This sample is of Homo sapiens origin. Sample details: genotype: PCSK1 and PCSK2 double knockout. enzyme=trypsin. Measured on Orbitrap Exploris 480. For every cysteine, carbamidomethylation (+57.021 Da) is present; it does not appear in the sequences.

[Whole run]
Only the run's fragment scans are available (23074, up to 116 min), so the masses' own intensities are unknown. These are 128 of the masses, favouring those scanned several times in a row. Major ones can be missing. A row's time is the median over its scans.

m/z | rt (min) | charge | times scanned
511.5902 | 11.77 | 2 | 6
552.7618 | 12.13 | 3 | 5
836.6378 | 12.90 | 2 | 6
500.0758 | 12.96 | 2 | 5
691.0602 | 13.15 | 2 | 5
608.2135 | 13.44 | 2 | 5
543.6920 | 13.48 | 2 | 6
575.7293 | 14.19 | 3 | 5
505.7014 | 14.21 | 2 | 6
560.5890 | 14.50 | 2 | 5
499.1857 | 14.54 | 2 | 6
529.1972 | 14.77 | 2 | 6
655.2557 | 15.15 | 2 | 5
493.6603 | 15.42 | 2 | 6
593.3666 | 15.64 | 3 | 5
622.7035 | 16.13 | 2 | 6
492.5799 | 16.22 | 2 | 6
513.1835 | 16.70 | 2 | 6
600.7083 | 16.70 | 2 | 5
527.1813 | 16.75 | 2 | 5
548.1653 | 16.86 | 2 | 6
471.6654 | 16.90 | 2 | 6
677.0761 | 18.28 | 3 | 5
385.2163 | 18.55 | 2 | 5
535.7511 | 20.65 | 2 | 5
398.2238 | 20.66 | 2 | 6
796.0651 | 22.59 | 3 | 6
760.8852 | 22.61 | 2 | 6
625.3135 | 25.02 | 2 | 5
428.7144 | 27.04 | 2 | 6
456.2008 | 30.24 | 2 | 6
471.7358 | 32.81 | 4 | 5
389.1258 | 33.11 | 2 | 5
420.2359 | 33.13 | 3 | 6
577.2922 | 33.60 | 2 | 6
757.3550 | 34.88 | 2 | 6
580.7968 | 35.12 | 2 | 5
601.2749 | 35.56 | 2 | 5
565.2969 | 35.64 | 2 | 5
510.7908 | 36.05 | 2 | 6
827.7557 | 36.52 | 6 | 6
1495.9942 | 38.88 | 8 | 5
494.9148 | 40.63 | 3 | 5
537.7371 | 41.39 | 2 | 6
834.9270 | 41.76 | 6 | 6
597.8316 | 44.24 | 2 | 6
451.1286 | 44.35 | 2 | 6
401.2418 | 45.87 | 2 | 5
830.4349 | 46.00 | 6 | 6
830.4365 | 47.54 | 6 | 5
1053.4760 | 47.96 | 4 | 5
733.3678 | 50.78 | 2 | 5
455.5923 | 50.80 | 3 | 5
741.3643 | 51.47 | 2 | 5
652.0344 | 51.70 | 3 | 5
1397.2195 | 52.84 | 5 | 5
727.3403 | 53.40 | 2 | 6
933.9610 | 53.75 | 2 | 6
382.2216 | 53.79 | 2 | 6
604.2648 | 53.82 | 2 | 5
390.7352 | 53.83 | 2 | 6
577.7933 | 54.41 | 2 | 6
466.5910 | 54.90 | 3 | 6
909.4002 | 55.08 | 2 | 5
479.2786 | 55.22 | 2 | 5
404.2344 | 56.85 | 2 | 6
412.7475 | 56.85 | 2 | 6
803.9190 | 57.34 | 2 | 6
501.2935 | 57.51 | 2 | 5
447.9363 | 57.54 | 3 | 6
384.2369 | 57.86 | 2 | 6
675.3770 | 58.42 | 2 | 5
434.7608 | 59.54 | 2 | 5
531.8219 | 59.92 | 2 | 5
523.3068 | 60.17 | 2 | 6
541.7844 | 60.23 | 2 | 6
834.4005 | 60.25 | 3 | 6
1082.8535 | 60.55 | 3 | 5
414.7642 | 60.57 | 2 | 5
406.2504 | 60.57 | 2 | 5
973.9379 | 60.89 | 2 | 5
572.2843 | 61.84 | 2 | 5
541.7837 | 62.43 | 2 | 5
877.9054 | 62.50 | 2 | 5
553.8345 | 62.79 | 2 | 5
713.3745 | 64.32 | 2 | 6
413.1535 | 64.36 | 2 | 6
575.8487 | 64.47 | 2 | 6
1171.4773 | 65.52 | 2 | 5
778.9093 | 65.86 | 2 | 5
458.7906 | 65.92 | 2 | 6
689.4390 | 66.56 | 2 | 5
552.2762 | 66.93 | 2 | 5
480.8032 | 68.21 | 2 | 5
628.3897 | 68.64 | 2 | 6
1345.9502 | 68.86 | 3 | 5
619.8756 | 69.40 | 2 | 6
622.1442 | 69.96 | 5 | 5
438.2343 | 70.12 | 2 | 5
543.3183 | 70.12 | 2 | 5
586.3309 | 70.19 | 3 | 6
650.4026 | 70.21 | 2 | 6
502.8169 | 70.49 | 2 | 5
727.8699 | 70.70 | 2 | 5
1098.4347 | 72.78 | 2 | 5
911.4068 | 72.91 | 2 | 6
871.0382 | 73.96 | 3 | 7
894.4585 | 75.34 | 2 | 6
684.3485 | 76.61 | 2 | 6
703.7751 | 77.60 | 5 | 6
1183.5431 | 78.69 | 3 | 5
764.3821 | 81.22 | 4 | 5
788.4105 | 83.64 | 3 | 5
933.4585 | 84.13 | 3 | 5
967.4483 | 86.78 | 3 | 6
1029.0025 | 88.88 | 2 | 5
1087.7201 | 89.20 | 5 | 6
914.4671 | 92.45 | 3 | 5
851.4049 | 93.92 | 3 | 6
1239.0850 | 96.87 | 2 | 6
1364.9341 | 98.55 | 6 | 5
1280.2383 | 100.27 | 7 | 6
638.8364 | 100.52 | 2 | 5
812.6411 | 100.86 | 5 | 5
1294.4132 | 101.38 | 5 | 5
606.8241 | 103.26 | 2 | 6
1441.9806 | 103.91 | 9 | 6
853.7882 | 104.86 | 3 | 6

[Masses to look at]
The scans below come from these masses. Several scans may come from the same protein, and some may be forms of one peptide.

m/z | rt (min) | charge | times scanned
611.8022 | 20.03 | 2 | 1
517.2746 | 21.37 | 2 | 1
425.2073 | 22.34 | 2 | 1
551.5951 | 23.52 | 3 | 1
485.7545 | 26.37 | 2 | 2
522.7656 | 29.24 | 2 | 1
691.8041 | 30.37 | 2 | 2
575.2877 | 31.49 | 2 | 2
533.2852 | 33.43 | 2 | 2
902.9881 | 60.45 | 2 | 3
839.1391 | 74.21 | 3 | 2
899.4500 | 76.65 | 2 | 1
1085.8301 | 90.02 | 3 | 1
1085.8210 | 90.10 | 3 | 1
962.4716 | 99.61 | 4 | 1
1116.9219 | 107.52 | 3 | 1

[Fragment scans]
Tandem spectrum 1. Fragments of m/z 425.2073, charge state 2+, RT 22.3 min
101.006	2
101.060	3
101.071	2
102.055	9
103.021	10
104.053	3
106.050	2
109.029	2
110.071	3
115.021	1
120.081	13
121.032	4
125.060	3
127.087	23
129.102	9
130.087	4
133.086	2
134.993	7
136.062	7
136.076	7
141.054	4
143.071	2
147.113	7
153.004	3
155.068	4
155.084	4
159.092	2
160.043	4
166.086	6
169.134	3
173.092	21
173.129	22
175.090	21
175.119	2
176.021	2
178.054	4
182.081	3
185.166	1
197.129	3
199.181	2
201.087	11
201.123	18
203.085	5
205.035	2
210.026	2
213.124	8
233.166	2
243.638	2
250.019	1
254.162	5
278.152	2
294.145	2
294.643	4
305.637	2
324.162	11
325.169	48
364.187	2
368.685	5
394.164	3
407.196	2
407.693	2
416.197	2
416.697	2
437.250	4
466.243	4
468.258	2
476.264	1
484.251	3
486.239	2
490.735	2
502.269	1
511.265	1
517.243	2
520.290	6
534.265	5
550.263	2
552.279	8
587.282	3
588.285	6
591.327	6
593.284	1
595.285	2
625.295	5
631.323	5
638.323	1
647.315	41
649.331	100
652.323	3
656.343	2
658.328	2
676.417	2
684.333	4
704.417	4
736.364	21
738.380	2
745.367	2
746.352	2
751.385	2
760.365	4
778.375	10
Identified fragments:
* 102.06 = imm. E
* 104.05 = imm. M
* 129.10 = y(1)-H2O
* 130.09 = y(1)-NH3
* 147.11 = y(1)
* 173.09 = a(2)
* 201.09 = b(2)
* 278.15 = y(2)
* 325.17 = y(5)++
* 416.20 = precursor-H2O++
* 416.70 = precursor-NH3++
* 502.27 = y(4)-H2O
* 520.29 = y(4)
* 631.32 = y(5)-H2O
* 649.33 = y(5)
* 760.37 = y(6)-H2O
* 778.38 = y(6)
Leading candidate: AEEEIMK
Confidence in the match: uncertain
Also possible: none

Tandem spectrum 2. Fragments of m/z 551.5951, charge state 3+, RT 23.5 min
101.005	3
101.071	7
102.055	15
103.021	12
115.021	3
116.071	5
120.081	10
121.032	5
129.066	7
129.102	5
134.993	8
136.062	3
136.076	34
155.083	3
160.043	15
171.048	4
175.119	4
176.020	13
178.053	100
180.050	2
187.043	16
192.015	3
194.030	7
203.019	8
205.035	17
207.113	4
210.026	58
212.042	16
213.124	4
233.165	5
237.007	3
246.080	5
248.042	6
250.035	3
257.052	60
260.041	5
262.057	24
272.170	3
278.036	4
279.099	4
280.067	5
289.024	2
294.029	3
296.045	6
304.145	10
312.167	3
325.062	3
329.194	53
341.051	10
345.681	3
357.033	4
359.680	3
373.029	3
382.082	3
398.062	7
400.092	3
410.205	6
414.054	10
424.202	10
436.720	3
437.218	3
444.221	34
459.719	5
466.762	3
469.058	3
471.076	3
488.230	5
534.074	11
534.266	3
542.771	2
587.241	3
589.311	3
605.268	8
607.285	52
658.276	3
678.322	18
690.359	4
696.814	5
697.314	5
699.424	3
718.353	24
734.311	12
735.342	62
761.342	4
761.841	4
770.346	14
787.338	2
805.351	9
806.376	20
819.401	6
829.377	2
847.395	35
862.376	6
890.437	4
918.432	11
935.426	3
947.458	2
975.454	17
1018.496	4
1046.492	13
Identified fragments:
* 101.07 = internal AG-CO
* 102.06 = imm. E
* 120.08 = imm. F
* 129.07 = internal AG
* 136.08 = imm. Y
* 155.08 = internal GP
* 175.12 = y(1)
* 233.17 = a(2)
* 272.17 = y(2)
* 279.10 = internal YD
* 304.15 = y(5)++
* 312.17 = y(3)-NH3
* 329.19 = y(3)
* 359.68 = b(6)++
* 424.20 = b(7)++
* 444.22 = y(4)
* 459.72 = b(8)++
* 488.23 = b(9)++
* 589.31 = b(5)
* 607.29 = y(5)
* 678.32 = y(6)
* 690.36 = a(6)
* 696.81 = y(13)++
* 697.31 = y(13)++ iso1
* 718.35 = b(6)
* 735.34 = y(7)
* 761.34 = y(14)-H2O++
* 761.84 = y(14)-H2O++ iso1
* 770.35 = y(14)++
* 806.38 = y(8)
* 819.40 = a(7)
* 847.40 = b(7)
* 890.44 = a(8)
* 918.43 = b(8)
* 935.43 = y(9)
* 947.46 = a(9)
* 975.45 = b(9)
* 1018.50 = a(10)
* 1046.49 = b(10)
Leading candidate: IFRDGEEAGAYDGPR
Confidence in the match: secure
Also possible: none
Source protein: Protein disulfide-isomerase A3 (PDIA3, P30101)

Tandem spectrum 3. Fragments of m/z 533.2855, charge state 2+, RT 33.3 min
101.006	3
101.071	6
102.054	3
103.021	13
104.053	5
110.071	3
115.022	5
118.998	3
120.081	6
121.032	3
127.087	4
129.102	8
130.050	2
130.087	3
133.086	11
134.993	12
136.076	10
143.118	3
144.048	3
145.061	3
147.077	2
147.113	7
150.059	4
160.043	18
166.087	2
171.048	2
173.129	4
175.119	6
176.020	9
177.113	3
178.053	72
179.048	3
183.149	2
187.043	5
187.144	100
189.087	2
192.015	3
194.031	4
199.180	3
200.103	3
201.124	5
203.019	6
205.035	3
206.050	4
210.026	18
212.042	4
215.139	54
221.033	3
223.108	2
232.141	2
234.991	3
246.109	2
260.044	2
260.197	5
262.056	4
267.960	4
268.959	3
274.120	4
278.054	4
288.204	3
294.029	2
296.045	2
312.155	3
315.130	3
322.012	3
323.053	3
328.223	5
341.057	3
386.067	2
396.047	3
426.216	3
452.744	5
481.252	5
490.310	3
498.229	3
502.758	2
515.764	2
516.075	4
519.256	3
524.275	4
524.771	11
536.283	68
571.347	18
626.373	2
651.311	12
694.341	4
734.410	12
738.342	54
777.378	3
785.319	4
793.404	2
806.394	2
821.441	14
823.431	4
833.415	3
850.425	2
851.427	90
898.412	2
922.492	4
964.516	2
Identified fragments:
* 136.08 = imm. Y
* 173.13 = internal LS-CO
* 175.12 = y(1)
* 187.14 = a(2)
* 201.12 = internal LS
* 215.14 = b(2)
* 328.22 = b(3)
* 426.22 = y(7)++
* 519.26 = y(4)-NH3
* 524.28 = precursor-H2O++
* 524.77 = precursor-NH3++
* 536.28 = y(4)
* 651.31 = y(5)
* 738.34 = y(6)
* 833.42 = y(7)-H2O
* 851.43 = y(7)
* 964.52 = y(8)
Leading candidate: TLLSDPTYR
Confidence in the match: secure
Also possible: none
Source protein: Stress-induced-phosphoprotein 1 (STIP1, P31948)

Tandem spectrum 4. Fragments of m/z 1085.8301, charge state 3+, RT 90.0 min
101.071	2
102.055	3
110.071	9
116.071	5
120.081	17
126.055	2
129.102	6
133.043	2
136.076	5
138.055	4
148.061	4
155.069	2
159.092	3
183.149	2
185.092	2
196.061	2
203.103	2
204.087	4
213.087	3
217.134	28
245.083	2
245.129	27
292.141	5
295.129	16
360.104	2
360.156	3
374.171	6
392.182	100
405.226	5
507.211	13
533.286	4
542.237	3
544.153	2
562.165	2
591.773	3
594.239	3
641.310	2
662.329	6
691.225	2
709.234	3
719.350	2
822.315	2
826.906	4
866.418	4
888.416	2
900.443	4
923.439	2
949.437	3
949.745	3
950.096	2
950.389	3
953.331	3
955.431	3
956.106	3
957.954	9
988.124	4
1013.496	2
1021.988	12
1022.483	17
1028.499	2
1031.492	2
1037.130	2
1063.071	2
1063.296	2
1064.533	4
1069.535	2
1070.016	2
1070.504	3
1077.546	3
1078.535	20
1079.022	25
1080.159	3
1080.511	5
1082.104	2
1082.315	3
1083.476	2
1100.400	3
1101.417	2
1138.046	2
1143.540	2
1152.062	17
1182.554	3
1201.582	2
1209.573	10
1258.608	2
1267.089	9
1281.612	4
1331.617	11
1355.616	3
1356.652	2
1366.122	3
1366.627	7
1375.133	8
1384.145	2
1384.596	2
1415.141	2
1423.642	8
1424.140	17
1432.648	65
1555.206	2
Identified fragments:
* 101.07 = imm. Q
* 102.06 = imm. E
* 110.07 = imm. H
* 120.08 = imm. F
* 133.04 = imm. C(cam)
* 148.06 = y(1)
* 185.09 = internal DP-CO
* 213.09 = internal DP
* 217.13 = internal PF-CO
* 245.13 = internal PF
* 292.14 = b(3)
* 295.13 = y(2)
* 360.10 = internal DDE
* 360.16 = internal DPF
* 374.17 = y(3)-H2O
* 392.18 = y(3)
* 405.23 = b(4)
* 507.21 = y(4)
* 533.29 = b(5)
* 542.24 = b(10)++
* 591.77 = b(11)++
* 594.24 = y(5)
* 641.31 = b(12)++
* 662.33 = b(6)
* 719.35 = b(7)
* 826.91 = b(15)++
* 866.42 = b(8)
* 900.44 = b(16)++
* 923.44 = b(9)
* 949.44 = b(17)-NH3++
* 953.33 = y(8)
* 957.95 = b(17)++
* 1021.99 = b(18)++
* 1022.48 = b(18)++ iso1
* 1069.54 = b(19)-H2O++
* 1070.02 = b(19)-NH3++
* 1078.54 = b(19)++
* 1080.16 = precursor-NH3+++
* 1083.48 = b(10)
* 1100.40 = y(9)
* 1143.54 = b(20)-NH3++
* 1152.06 = b(20)++
* 1182.55 = b(11)
* 1209.57 = b(21)++
* 1267.09 = b(22)++
* 1281.61 = b(12)
* 1331.62 = b(23)++
* 1366.12 = b(24)-H2O++
* 1366.63 = b(24)-NH3++
* 1375.13 = b(24)++
* 1423.64 = b(25)-H2O++
* 1424.14 = b(25)-NH3++
* 1432.65 = b(25)++
Leading candidate: PGHLQEGFGCVVTNRFDQLFDDESDPFE
Confidence in the match: secure
Also possible: none
Source protein: SERPINE1 mRNA-binding protein 1 (SERBP1, Q8NC51)

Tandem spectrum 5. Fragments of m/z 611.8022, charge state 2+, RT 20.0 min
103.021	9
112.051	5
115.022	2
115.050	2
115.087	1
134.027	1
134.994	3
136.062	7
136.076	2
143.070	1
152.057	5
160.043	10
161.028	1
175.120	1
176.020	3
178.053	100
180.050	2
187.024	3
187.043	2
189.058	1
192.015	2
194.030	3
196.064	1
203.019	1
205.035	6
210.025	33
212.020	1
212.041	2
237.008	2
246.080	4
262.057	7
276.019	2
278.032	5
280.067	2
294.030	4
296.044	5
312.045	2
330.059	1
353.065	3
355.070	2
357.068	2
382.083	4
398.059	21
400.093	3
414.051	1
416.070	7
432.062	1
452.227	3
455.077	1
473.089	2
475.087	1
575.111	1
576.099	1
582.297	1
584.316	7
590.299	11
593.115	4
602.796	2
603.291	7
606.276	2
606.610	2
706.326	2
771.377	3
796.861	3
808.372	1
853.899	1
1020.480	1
Identified fragments: nothing assigned
Leading candidate: none found

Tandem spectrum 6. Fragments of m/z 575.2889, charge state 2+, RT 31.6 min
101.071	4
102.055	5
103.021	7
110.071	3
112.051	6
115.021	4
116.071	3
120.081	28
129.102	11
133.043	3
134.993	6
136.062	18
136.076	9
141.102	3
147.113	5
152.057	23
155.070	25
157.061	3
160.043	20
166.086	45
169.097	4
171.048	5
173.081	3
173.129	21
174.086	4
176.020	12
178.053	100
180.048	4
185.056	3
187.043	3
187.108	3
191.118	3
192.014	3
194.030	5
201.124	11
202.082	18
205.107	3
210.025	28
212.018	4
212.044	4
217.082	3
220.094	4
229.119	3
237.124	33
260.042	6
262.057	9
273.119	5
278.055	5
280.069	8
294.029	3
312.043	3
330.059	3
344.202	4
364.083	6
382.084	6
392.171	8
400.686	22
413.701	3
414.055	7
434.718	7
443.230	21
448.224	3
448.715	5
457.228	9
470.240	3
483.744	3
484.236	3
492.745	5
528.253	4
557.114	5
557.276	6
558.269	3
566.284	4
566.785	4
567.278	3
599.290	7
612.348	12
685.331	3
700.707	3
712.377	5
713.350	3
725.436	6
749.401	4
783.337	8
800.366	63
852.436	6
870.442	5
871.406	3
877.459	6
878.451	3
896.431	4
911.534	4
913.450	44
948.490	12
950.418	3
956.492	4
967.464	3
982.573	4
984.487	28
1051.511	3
Identified fragments:
* 101.07 = imm. Q
* 120.08 = imm. F
* 166.09 = y(1)
* 174.09 = a(2)
* 185.06 = b(2)-NH3
* 201.12 = internal DI-CO
* 202.08 = b(2)
* 229.12 = internal DI
* 237.12 = y(2)
* 273.12 = b(3)
* 392.17 = b(7)-NH3++
* 400.69 = b(7)++
* 448.22 = b(8)-H2O++
* 448.72 = b(8)-NH3++
* 457.23 = b(8)++
* 483.74 = b(9)-H2O++
* 484.24 = b(9)-NH3++
* 492.75 = b(9)++
* 528.25 = internal QRQD
* 557.28 = b(5)
* 566.28 = precursor-H2O++
* 566.79 = precursor-H2O++ iso1
* 685.33 = b(6)
* 749.40 = y(6)
* 783.34 = b(7)-NH3
* 800.37 = b(7)
* 877.46 = y(7)
* 896.43 = b(8)-NH3
* 913.45 = b(8)
* 948.49 = y(8)
* 956.49 = a(9)
* 967.46 = b(9)-NH3
* 984.49 = b(9)
Leading candidate: SNAQRQDIAF
Confidence in the match: secure
Also possible: none
Source protein: Annexin A2 (ANXA2, P07355)

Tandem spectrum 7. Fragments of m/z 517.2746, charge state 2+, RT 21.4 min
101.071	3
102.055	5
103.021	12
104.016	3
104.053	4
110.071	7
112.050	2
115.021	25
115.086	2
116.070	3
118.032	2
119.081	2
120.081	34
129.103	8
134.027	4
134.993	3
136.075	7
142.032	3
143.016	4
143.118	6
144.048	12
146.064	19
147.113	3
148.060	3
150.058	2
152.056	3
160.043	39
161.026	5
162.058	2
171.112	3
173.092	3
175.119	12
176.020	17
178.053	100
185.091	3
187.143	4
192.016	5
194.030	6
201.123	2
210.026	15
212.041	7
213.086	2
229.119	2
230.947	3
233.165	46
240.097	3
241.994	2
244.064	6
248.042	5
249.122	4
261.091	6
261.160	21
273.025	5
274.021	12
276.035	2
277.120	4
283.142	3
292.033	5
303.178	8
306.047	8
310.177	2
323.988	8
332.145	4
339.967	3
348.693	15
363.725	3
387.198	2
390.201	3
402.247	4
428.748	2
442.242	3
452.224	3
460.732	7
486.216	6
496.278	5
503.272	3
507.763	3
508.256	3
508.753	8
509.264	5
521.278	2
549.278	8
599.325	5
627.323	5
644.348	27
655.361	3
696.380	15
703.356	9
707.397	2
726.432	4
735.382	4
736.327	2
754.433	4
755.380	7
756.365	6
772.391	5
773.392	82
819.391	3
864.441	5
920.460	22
Identified fragments:
* 101.07 = imm. Q
* 102.06 = imm. E
* 120.08 = imm. F
* 175.12 = y(1)
* 233.17 = a(2)
* 261.16 = b(2)
* 303.18 = y(2)
* 387.20 = y(6)++
* 390.20 = b(3)
* 402.25 = y(3)
* 452.22 = y(7)-NH3++
* 460.73 = y(7)++
* 627.32 = y(5)-NH3
* 644.35 = y(5)
* 755.38 = y(6)-H2O
* 756.37 = y(6)-NH3
* 773.39 = y(6)
* 920.46 = y(7)
Leading candidate: LFEQNVQR
Confidence in the match: secure
Also possible: none
Source protein: NEDD8-conjugating enzyme Ubc12 (UBE2M, P61081)

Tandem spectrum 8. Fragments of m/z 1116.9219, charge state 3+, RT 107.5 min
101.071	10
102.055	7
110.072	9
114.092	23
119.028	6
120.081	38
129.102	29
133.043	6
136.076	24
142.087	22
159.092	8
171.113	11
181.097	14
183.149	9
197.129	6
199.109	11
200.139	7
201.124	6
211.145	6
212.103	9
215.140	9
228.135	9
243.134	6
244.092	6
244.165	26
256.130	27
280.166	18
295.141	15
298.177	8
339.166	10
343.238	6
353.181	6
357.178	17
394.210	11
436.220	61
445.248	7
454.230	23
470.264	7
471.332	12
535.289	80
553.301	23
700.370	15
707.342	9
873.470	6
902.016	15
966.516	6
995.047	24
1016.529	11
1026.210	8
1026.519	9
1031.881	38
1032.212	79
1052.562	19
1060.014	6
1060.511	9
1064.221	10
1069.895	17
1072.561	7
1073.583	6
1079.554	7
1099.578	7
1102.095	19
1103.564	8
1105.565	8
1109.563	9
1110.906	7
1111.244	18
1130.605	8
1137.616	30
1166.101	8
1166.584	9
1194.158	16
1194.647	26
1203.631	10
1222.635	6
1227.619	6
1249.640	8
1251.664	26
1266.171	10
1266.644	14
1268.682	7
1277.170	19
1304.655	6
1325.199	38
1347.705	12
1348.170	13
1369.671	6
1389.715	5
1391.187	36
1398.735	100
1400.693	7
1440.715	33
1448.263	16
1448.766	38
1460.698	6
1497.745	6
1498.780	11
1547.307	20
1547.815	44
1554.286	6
Identified fragments:
* 102.06 = imm. E
* 114.09 = a(1)
* 120.08 = imm. F
* 129.10 = y(1)-H2O
* 142.09 = b(1)
* 171.11 = internal AV
* 181.10 = internal PT-H2O
* 183.15 = internal PL-CO
* 197.13 = internal VP
* 199.11 = internal PT
* 201.12 = internal TV
* 211.15 = internal PL
* 212.10 = internal NP
* 215.14 = internal EL-CO
* 228.14 = a(2)
* 243.13 = internal EL
* 244.17 = y(2)
* 256.13 = b(2)
* 280.17 = internal PTV-H2O
* 298.18 = internal PTV
* 343.24 = y(3)
* 353.18 = b(3)
* 394.21 = internal VFF
* 436.22 = b(4)-H2O
* 445.25 = internal PTVF
* 454.23 = b(4)
* 471.33 = y(4)
* 535.29 = b(5)-H2O
* 553.30 = b(5)
* 700.37 = b(6)
* 707.34 = internal PTVFFD
* 902.02 = y(16)++
* 966.52 = y(17)++
* 995.05 = y(18)++
* 1026.52 = b(19)-NH3++
* 1031.88 = y(28)+++
* 1032.21 = y(28)+++ iso1
* 1052.56 = y(19)++
* 1069.90 = y(29)+++
* 1102.10 = y(20)++
* 1110.91 = precursor-H2O+++
* 1111.24 = precursor-NH3+++
* 1137.62 = y(21)++
* 1194.16 = y(22)++
* 1227.62 = b(11)-H2O
* 1251.66 = y(23)++
* 1325.20 = y(24)++
* 1389.72 = y(25)-H2O++
* 1398.74 = y(25)++
* 1400.69 = b(13)-NH3
* 1448.26 = y(26)++
* 1448.77 = y(26)++ iso1
* 1498.78 = y(27)++
* 1547.31 = y(28)++
* 1547.82 = y(28)++ iso1
Leading candidate: (ac)-VNPTVFFDIAVDGEPLGRVSFELFADKVPK
Confidence in the match: secure
Also possible: none
Source protein: Peptidyl-prolyl cis-trans isomerase A (PPIA, P62937)

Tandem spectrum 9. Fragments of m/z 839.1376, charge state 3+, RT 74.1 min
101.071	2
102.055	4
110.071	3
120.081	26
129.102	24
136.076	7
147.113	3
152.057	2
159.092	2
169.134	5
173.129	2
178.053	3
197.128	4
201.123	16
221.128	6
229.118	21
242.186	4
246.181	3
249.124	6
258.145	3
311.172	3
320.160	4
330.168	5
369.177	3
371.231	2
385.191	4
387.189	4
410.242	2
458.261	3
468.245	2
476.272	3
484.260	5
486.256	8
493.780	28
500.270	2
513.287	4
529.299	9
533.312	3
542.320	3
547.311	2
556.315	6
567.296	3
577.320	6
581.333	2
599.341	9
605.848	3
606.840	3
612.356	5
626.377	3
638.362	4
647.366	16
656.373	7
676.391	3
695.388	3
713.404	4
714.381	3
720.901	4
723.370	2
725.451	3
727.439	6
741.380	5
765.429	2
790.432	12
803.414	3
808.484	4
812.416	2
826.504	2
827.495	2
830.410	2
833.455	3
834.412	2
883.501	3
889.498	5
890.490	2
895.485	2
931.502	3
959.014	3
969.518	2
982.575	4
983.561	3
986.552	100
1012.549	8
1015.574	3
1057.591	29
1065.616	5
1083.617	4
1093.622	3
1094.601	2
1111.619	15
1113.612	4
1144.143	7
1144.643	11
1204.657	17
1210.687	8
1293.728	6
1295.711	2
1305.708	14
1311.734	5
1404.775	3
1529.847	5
Identified fragments:
* 102.06 = imm. E
* 120.08 = imm. F
* 129.10 = y(1)-H2O
* 147.11 = y(1)
* 169.13 = internal PV-CO
* 197.13 = internal PV
* 201.12 = a(2)
* 221.13 = internal TF-CO
* 229.12 = b(2)
* 242.19 = internal LK
* 246.18 = y(2)
* 249.12 = internal TF
* 258.15 = internal TGV
* 311.17 = internal PVN
* 320.16 = internal TFA
* 330.17 = b(3)
* 369.18 = b(4)-H2O
* 371.23 = internal TGVL
* 385.19 = internal PGMV
* 387.19 = b(4)
* 410.24 = internal PVNV
* 458.26 = y(4)-H2O
* 468.25 = b(5)-H2O
* 476.27 = y(4)
* 484.26 = internal PGMVV
* 486.26 = b(5)
* 493.78 = y(9)++
* 529.30 = y(10)++
* 547.31 = b(11)-H2O++
* 556.32 = b(11)++
* 577.32 = y(5)
* 581.33 = b(6)-H2O
* 599.34 = b(6)
* 605.85 = b(12)++
* 647.37 = b(13)-H2O++
* 656.37 = b(13)++
* 676.39 = y(6)
* 720.90 = b(14)-H2O++
* 727.44 = b(7)
* 765.43 = b(15)++
* 790.43 = y(7)
* 833.46 = precursor-NH3+++
* 889.50 = y(8)
* 969.52 = y(9)-NH3
* 986.55 = y(9)
* 1012.55 = b(10)
* 1015.57 = y(19)++
* 1057.59 = y(10)
* 1093.62 = y(21)++
* 1094.60 = b(11)-NH3
* 1111.62 = b(11)
* 1144.14 = y(22)++
* 1144.64 = y(22)++ iso1
* 1204.66 = y(11)
* 1210.69 = b(12)
* 1293.73 = b(13)-H2O
* 1305.71 = y(12)
* 1311.73 = b(13)
* 1404.78 = y(13)
* 1529.85 = b(15)
Leading candidate: VETGVLKPGMVVTFAPVNVTTEVK
Confidence in the match: secure
Also possible: none
Source protein: Elongation factor 1-alpha 1 (EEF1A1, P68104) (or a close relative)

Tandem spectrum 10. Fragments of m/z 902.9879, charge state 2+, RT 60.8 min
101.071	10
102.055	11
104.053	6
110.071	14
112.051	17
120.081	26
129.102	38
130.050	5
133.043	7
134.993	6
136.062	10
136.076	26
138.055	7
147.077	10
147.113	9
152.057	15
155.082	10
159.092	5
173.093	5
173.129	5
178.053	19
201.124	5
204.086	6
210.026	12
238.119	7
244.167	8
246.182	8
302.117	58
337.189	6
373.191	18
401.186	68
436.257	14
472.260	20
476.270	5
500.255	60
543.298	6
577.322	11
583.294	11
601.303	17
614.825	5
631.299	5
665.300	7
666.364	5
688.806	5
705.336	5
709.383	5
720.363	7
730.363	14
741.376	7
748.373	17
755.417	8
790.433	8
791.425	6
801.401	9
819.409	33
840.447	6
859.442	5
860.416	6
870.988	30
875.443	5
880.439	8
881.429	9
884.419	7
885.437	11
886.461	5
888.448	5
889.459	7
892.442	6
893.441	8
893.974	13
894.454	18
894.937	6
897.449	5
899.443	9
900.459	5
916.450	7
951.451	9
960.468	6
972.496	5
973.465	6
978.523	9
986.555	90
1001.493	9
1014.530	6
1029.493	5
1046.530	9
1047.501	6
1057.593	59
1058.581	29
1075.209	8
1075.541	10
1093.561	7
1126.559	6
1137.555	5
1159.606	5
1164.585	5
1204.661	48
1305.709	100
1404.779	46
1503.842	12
Compared with scan 9, the neutral mass is about 710.43 Da lighter. Recurring here: that scan's y(4), y(5), y(7), y(9), y(10), y(11), y(12) and y(13). Shifted by that mass: that scan's b(10) to 302.12 (b(3) here), b(11) to 401.19 (b(4) here), b(12) to 500.26 (b(5) here), b(13) to 601.30 (b(6) here), b(15) to 819.41 (b(8) here).
Identified fragments:
* 102.06 = imm. E
* 104.05 = imm. M
* 120.08 = imm. F
* 129.10 = y(1)-H2O
* 147.11 = y(1)
* 155.08 = b(2)
* 173.13 = internal VT-CO
* 201.12 = internal VT
* 238.12 = b(3)-CH4SO
* 246.18 = y(2)
* 302.12 = b(3)
* 337.19 = b(4)-CH4SO
* 373.19 = a(4)
* 401.19 = b(4)
* 436.26 = b(5)-CH4SO
* 472.26 = a(5)
* 476.27 = y(4)
* 500.26 = b(5)
* 577.32 = y(5)
* 583.29 = b(6)-H2O
* 601.30 = b(6)
* 730.36 = b(7)-H2O
* 748.37 = b(7)
* 790.43 = y(7)
* 801.40 = b(8)-H2O
* 819.41 = b(8)
* 870.99 = precursor-CH4SO++
* 893.97 = precursor-H2O++
* 986.56 = y(9)
* 1057.59 = y(10)
* 1204.66 = y(11)
* 1305.71 = y(12)
* 1404.78 = y(13)
* 1503.84 = y(14)
Leading candidate: PGM(ox)VVTFAPVNVTTEVK
Confidence in the match: probable
Also possible: P(ox)GMVVTFAPVNVTTEVK (outside chance)
Positional isomers that this scan does not fully resolve.
Source protein: Elongation factor 1-alpha 1 (EEF1A1, P68104) (or a close relative)

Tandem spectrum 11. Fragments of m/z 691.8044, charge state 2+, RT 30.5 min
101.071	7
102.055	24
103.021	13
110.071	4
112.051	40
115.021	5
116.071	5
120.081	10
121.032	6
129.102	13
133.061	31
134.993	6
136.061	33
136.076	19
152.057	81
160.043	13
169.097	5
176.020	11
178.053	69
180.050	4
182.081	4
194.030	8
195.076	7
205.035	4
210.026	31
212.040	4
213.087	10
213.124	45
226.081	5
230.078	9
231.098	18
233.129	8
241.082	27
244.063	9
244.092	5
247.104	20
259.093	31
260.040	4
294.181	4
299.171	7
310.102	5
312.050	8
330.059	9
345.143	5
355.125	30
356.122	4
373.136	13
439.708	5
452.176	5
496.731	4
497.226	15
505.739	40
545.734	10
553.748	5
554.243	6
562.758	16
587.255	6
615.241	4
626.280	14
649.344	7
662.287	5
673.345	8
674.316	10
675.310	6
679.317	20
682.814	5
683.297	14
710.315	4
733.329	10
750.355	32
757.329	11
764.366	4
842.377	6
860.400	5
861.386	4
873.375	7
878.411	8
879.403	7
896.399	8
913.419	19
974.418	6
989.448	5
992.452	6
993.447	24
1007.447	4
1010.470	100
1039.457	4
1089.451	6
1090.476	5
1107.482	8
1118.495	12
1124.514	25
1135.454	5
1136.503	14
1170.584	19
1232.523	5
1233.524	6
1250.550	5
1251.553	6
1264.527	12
Identified fragments:
* 102.06 = a(1)
* 120.08 = imm. F
* 133.06 = y(1)
* 136.08 = imm. Y
* 226.08 = internal EN-H2O
* 230.08 = y(2)-NH3
* 231.10 = a(2)
* 241.08 = b(2)-H2O
* 244.09 = internal EN
* 247.10 = y(2)
* 259.09 = b(2)
* 345.14 = a(3)
* 355.13 = b(3)-H2O
* 373.14 = b(3)
* 452.18 = b(4)-H2O
* 496.73 = y(8)-H2O++
* 497.23 = y(8)-NH3++
* 505.74 = y(8)++
* 554.24 = y(9)-NH3++
* 562.76 = y(9)++
* 615.24 = b(5)-H2O
* 662.29 = y(5)-NH3
* 679.32 = y(5)
* 733.33 = y(6)-NH3
* 750.36 = y(6)
* 842.38 = b(7)-H2O
* 896.40 = y(7)-NH3
* 913.42 = y(7)
* 989.45 = b(8)-H2O
* 992.45 = y(8)-H2O
* 993.45 = y(8)-NH3
* 1010.47 = y(8)
* 1107.48 = y(9)-NH3
* 1118.50 = b(9)-H2O
* 1124.51 = y(9)
* 1136.50 = b(9)
* 1233.52 = b(10)-NH3
* 1250.55 = b(10)
* 1251.55 = b(10) iso1
Leading candidate: EENPYARFENN
Confidence in the match: secure
Also possible: none
Source protein: Pituitary tumor-transforming gene 1 protein-interacting protein (PTTG1IP, P53801)

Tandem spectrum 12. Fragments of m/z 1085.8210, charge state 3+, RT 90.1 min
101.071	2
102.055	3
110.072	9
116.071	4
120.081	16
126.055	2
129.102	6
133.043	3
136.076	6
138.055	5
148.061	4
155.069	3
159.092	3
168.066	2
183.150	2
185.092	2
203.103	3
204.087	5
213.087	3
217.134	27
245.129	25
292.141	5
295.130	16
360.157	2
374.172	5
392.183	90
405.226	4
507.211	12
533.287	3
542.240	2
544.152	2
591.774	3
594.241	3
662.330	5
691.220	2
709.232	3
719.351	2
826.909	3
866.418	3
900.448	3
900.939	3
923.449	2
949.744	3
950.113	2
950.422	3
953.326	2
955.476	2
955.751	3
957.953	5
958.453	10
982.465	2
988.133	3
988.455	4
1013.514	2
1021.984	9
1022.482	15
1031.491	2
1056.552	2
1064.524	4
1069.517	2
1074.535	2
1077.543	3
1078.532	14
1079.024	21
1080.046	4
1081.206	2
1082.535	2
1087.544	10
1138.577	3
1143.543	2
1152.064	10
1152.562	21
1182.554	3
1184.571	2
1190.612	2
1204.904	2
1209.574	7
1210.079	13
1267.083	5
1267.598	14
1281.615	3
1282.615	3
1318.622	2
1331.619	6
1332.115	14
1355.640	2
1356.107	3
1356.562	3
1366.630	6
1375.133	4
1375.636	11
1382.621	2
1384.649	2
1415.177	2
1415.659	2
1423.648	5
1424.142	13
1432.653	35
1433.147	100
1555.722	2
Same precursor as scan 4 and at about the same time. Shared peaks include that scan's b(24)++, b(25)++, y(1), y(2), y(3), y(4), y(5) and y(8).
Identified fragments:
* 101.07 = imm. Q
* 102.06 = imm. E
* 110.07 = imm. H
* 120.08 = imm. F
* 133.04 = imm. C(cam)
* 148.06 = y(1)
* 185.09 = internal DP-CO
* 213.09 = internal DP
* 217.13 = internal PF-CO
* 245.13 = internal PF
* 292.14 = b(3)
* 295.13 = y(2)
* 360.16 = internal DPF
* 374.17 = y(3)-H2O
* 392.18 = y(3)
* 405.23 = b(4)
* 507.21 = y(4)
* 533.29 = b(5)
* 542.24 = b(10)++
* 591.77 = b(11)++
* 594.24 = y(5)
* 662.33 = b(6)
* 719.35 = b(7)
* 826.91 = b(15)++
* 866.42 = b(8)
* 900.45 = b(16)++
* 923.45 = b(9)
* 953.33 = y(8)
* 957.95 = b(17)++
* 958.45 = b(17)++ iso1
* 1021.98 = b(18)++
* 1022.48 = b(18)++ iso1
* 1069.52 = b(19)-H2O++
* 1078.53 = b(19)++
* 1079.02 = b(19)++ iso1
* 1143.54 = b(20)-NH3++
* 1152.06 = b(20)++
* 1152.56 = b(20)++ iso1
* 1182.55 = b(11)
* 1209.57 = b(21)++
* 1210.08 = b(21)++ iso1
* 1267.08 = b(22)++
* 1281.62 = b(12)
* 1282.62 = b(12) iso1
* 1331.62 = b(23)++
* 1332.12 = b(23)++ iso1
* 1366.63 = b(24)-NH3++
* 1375.13 = b(24)++
* 1375.64 = b(24)++ iso1
* 1423.65 = b(25)-H2O++
* 1424.14 = b(25)-NH3++
* 1432.65 = b(25)++
* 1433.15 = b(25)++ iso1
Leading candidate: PGHLQEGFGCVVTNRFDQLFDDESDPFE
Confidence in the match: secure
Also possible: none
Source protein: SERPINE1 mRNA-binding protein 1 (SERBP1, Q8NC51)

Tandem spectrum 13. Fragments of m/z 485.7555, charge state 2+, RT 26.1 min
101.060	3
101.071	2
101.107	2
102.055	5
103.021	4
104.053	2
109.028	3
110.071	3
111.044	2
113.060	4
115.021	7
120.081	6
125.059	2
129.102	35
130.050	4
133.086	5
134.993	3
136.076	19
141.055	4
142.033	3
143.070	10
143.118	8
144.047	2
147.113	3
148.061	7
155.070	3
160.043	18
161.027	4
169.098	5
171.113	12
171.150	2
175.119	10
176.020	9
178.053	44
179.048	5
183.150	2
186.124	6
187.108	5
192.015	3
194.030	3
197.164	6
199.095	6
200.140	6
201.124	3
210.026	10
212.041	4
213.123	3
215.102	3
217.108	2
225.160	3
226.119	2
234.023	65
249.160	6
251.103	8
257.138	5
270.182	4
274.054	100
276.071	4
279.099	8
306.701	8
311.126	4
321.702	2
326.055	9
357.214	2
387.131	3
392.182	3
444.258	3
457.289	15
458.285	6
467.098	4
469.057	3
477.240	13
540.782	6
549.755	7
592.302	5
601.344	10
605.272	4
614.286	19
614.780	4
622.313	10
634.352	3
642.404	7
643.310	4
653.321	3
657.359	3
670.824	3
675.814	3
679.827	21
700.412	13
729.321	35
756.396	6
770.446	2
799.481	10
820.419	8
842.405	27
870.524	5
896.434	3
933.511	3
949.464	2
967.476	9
Identified fragments:
* 101.11 = a(1)
* 102.06 = imm. E
* 120.08 = imm. F
* 136.08 = imm. Y
* 175.12 = y(1)
* 225.16 = b(2)-NH3
* 357.21 = b(3)
* 477.24 = precursor-NH3++
* 729.32 = y(5)
* 842.41 = y(6)
Leading candidate: KIDYFER
Confidence in the match: probable
Also possible: none
Source protein: Eukaryotic translation initiation factor 3 subunit A (EIF3A, Q14152)

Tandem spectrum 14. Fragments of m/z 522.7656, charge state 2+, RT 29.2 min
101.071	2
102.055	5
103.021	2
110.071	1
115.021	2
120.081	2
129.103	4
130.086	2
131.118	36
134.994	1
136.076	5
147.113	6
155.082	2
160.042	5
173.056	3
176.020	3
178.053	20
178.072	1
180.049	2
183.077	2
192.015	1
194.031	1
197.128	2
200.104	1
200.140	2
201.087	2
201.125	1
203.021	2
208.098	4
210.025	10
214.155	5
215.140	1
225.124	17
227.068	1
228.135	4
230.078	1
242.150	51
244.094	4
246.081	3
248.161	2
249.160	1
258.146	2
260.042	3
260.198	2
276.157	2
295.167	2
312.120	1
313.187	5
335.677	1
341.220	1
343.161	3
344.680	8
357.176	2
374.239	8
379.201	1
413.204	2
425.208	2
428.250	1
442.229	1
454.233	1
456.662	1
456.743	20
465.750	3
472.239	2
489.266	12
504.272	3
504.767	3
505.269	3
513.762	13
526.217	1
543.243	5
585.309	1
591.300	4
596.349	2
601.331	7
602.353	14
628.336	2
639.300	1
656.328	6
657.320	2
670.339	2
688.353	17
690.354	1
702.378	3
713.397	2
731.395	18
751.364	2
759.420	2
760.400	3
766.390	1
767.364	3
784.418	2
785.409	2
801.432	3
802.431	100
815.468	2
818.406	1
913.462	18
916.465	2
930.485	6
Identified fragments:
* 101.07 = a(1)
* 102.06 = imm. E
* 129.10 = y(1)-H2O
* 130.09 = y(1)-NH3
* 147.11 = y(1)
* 227.07 = b(2)-NH3
* 244.09 = b(2)
* 258.15 = y(2)-H2O
* 276.16 = y(2)
* 335.68 = y(6)-H2O++
* 344.68 = y(6)++
* 357.18 = b(3)
* 454.23 = b(4)
* 504.27 = y(4)
* 513.76 = precursor-H2O++
* 591.30 = y(5)
* 670.34 = y(6)-H2O
* 688.35 = y(6)
* 751.36 = b(7)-H2O
* 784.42 = y(7)-NH3
* 801.43 = y(7)
* 916.47 = y(8)
Leading candidate: QDLPSLDEK
Confidence in the match: probable
Also possible: none
Source protein: Heat shock protein 105 kDa (HSPH1, Q92598)

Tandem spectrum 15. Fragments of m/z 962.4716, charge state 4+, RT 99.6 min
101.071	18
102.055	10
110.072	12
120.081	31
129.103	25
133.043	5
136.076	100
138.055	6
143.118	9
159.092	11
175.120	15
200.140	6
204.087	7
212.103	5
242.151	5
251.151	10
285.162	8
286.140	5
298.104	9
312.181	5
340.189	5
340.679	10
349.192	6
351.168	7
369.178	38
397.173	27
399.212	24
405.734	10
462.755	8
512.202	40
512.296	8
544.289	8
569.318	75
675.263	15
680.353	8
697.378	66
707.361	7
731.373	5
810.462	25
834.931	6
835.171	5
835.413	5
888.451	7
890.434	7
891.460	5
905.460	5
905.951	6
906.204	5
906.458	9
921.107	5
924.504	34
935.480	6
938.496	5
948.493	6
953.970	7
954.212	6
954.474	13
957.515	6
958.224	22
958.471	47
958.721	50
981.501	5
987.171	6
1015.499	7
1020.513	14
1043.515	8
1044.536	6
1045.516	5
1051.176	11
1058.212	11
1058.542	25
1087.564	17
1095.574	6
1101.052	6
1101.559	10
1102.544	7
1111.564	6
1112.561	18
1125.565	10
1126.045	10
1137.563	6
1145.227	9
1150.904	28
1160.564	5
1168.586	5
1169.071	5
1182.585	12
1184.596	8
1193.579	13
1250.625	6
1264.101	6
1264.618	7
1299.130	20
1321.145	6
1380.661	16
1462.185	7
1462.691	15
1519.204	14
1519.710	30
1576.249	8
Identified fragments:
* 101.07 = imm. Q
* 110.07 = imm. H
* 120.08 = imm. F
* 136.08 = imm. Y
* 159.09 = imm. W
* 175.12 = y(1)
* 212.10 = internal NP
* 242.15 = internal LQ
* 285.16 = y(5)++
* 286.14 = internal DAV
* 298.10 = b(3)
* 312.18 = y(2)
* 340.19 = y(6)-H2O++
* 340.68 = y(6)-NH3++
* 349.19 = y(6)++
* 369.18 = a(4)
* 397.17 = b(4)
* 399.21 = y(3)
* 405.73 = y(7)++
* 462.76 = y(8)++
* 512.20 = b(5)
* 512.30 = y(4)
* 544.29 = y(9)++
* 569.32 = y(5)
* 675.26 = b(6)
* 680.35 = y(6)-NH3
* 697.38 = y(6)
* 731.37 = y(12)++
* 810.46 = y(7)
* 905.95 = y(29)++++
* 906.20 = y(29)++++ iso1
* 906.46 = y(29)++++ iso2
* 924.50 = y(8)
* 958.22 = precursor-NH3++++
* 958.47 = precursor-NH3++++ iso1
* 958.72 = precursor-NH3++++ iso2
* 1020.51 = y(24)+++
* 1058.21 = y(25)+++
* 1058.54 = y(25)+++ iso1
* 1087.56 = y(9)
* 1112.56 = y(26)+++
* 1150.90 = y(27)+++
* 1193.58 = b(19)++
* 1250.63 = y(10)
* 1299.13 = b(21)++
* 1380.66 = b(22)++
* 1462.19 = b(23)++
* 1462.69 = b(23)++ iso1
* 1519.20 = b(24)++
* 1519.71 = b(24)++ iso1
Leading candidate: (pyro)-QDAVDYLTWTFLYRRMTQNPNYYNLQGISHR
Confidence in the match: secure
Also possible: none
Source protein: U5 small nuclear ribonucleoprotein 200 kDa helicase (SNRNP200, O75643)

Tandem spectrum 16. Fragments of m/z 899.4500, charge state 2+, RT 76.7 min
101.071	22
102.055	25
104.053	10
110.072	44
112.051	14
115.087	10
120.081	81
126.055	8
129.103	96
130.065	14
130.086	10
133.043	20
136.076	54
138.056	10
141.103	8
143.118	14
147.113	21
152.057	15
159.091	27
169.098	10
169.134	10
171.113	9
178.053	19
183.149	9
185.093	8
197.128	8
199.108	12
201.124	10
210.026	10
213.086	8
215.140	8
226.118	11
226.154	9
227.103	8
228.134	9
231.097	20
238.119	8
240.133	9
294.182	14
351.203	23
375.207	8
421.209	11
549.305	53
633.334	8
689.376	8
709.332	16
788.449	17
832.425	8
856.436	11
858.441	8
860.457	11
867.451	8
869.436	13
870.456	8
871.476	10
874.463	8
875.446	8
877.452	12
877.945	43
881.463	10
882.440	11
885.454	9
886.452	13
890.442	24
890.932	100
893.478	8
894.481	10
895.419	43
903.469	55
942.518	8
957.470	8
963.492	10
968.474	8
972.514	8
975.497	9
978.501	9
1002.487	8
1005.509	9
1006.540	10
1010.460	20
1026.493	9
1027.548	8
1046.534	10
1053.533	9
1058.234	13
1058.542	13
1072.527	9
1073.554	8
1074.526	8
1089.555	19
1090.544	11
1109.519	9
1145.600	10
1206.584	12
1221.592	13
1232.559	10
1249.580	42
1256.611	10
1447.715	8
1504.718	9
Identified fragments:
* 101.07 = imm. Q
* 120.08 = imm. F
* 129.10 = y(1)-H2O
* 130.09 = y(1)-NH3
* 133.04 = imm. C(cam)
* 147.11 = y(1)
* 159.09 = imm. W
* 294.18 = y(2)
* 351.20 = y(3)
* 375.21 = internal QFV
* 549.31 = y(5)
* 689.38 = b(5)
* 709.33 = y(6)
* 788.45 = b(6)
* 885.45 = b(7)-H2O
* 886.45 = b(7)-NH3
* 890.44 = precursor-H2O++
* 890.93 = precursor-NH3++
* 895.42 = y(7)
* 903.47 = b(7)
* 1010.46 = y(8)
* 1072.53 = b(8)-NH3
* 1089.56 = b(8)
* 1109.52 = y(9)
* 1221.59 = a(9)
* 1232.56 = b(9)-NH3
* 1249.58 = b(9)
* 1504.72 = b(12)
Leading candidate: (carb)-RTIQFVDWCPTGFK
Confidence in the match: outside chance
Also possible: none
Source protein: Tubulin alpha-1A chain (TUBA1A, Q71U36) (or a close relative), if the peptide is right

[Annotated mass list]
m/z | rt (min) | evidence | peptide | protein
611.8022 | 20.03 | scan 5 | not assigned | -
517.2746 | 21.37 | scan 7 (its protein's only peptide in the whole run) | LFEQNVQR | UBE2M (rests on one peptide)
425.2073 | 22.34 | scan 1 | AEEEIMK (uncertain) | -
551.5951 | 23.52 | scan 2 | IFRDGEEAGAYDGPR | PDIA3
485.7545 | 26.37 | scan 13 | KIDYFER | EIF3A
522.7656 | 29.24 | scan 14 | QDLPSLDEK | HSPH1
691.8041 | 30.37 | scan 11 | EENPYARFENN | PTTG1IP
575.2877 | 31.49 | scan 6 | SNAQRQDIAF | ANXA2
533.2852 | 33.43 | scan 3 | TLLSDPTYR | STIP1
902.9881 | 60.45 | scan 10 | PGM(ox)VVTFAPVNVTTEVK (site uncertain) | EEF1A1 (or a close relative)
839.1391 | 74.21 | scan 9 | VETGVLKPGMVVTFAPVNVTTEVK | EEF1A1 (or a close relative)
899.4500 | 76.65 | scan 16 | (carb)-RTIQFVDWCPTGFK (only a guess) | TUBA1A (or a close relative), if the peptide is right
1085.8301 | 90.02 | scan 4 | PGHLQEGFGCVVTNRFDQLFDDESDPFE | SERBP1
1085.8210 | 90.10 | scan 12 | PGHLQEGFGCVVTNRFDQLFDDESDPFE | SERBP1
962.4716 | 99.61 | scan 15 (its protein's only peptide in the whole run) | (pyro)-QDAVDYLTWTFLYRRMTQNPNYYNLQGISHR | SNRNP200 (rests on one peptide)
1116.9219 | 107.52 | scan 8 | (ac)-VNPTVFFDIAVDGEPLGRVSFELFADKVPK | PPIA

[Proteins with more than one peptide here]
- Scans 9 and 10: 2 peptides of Elongation factor 1-alpha 1 (EEF1A1, P68104). These scans cover residues 267-290 of its 462 residues. Each could also come from a close relative.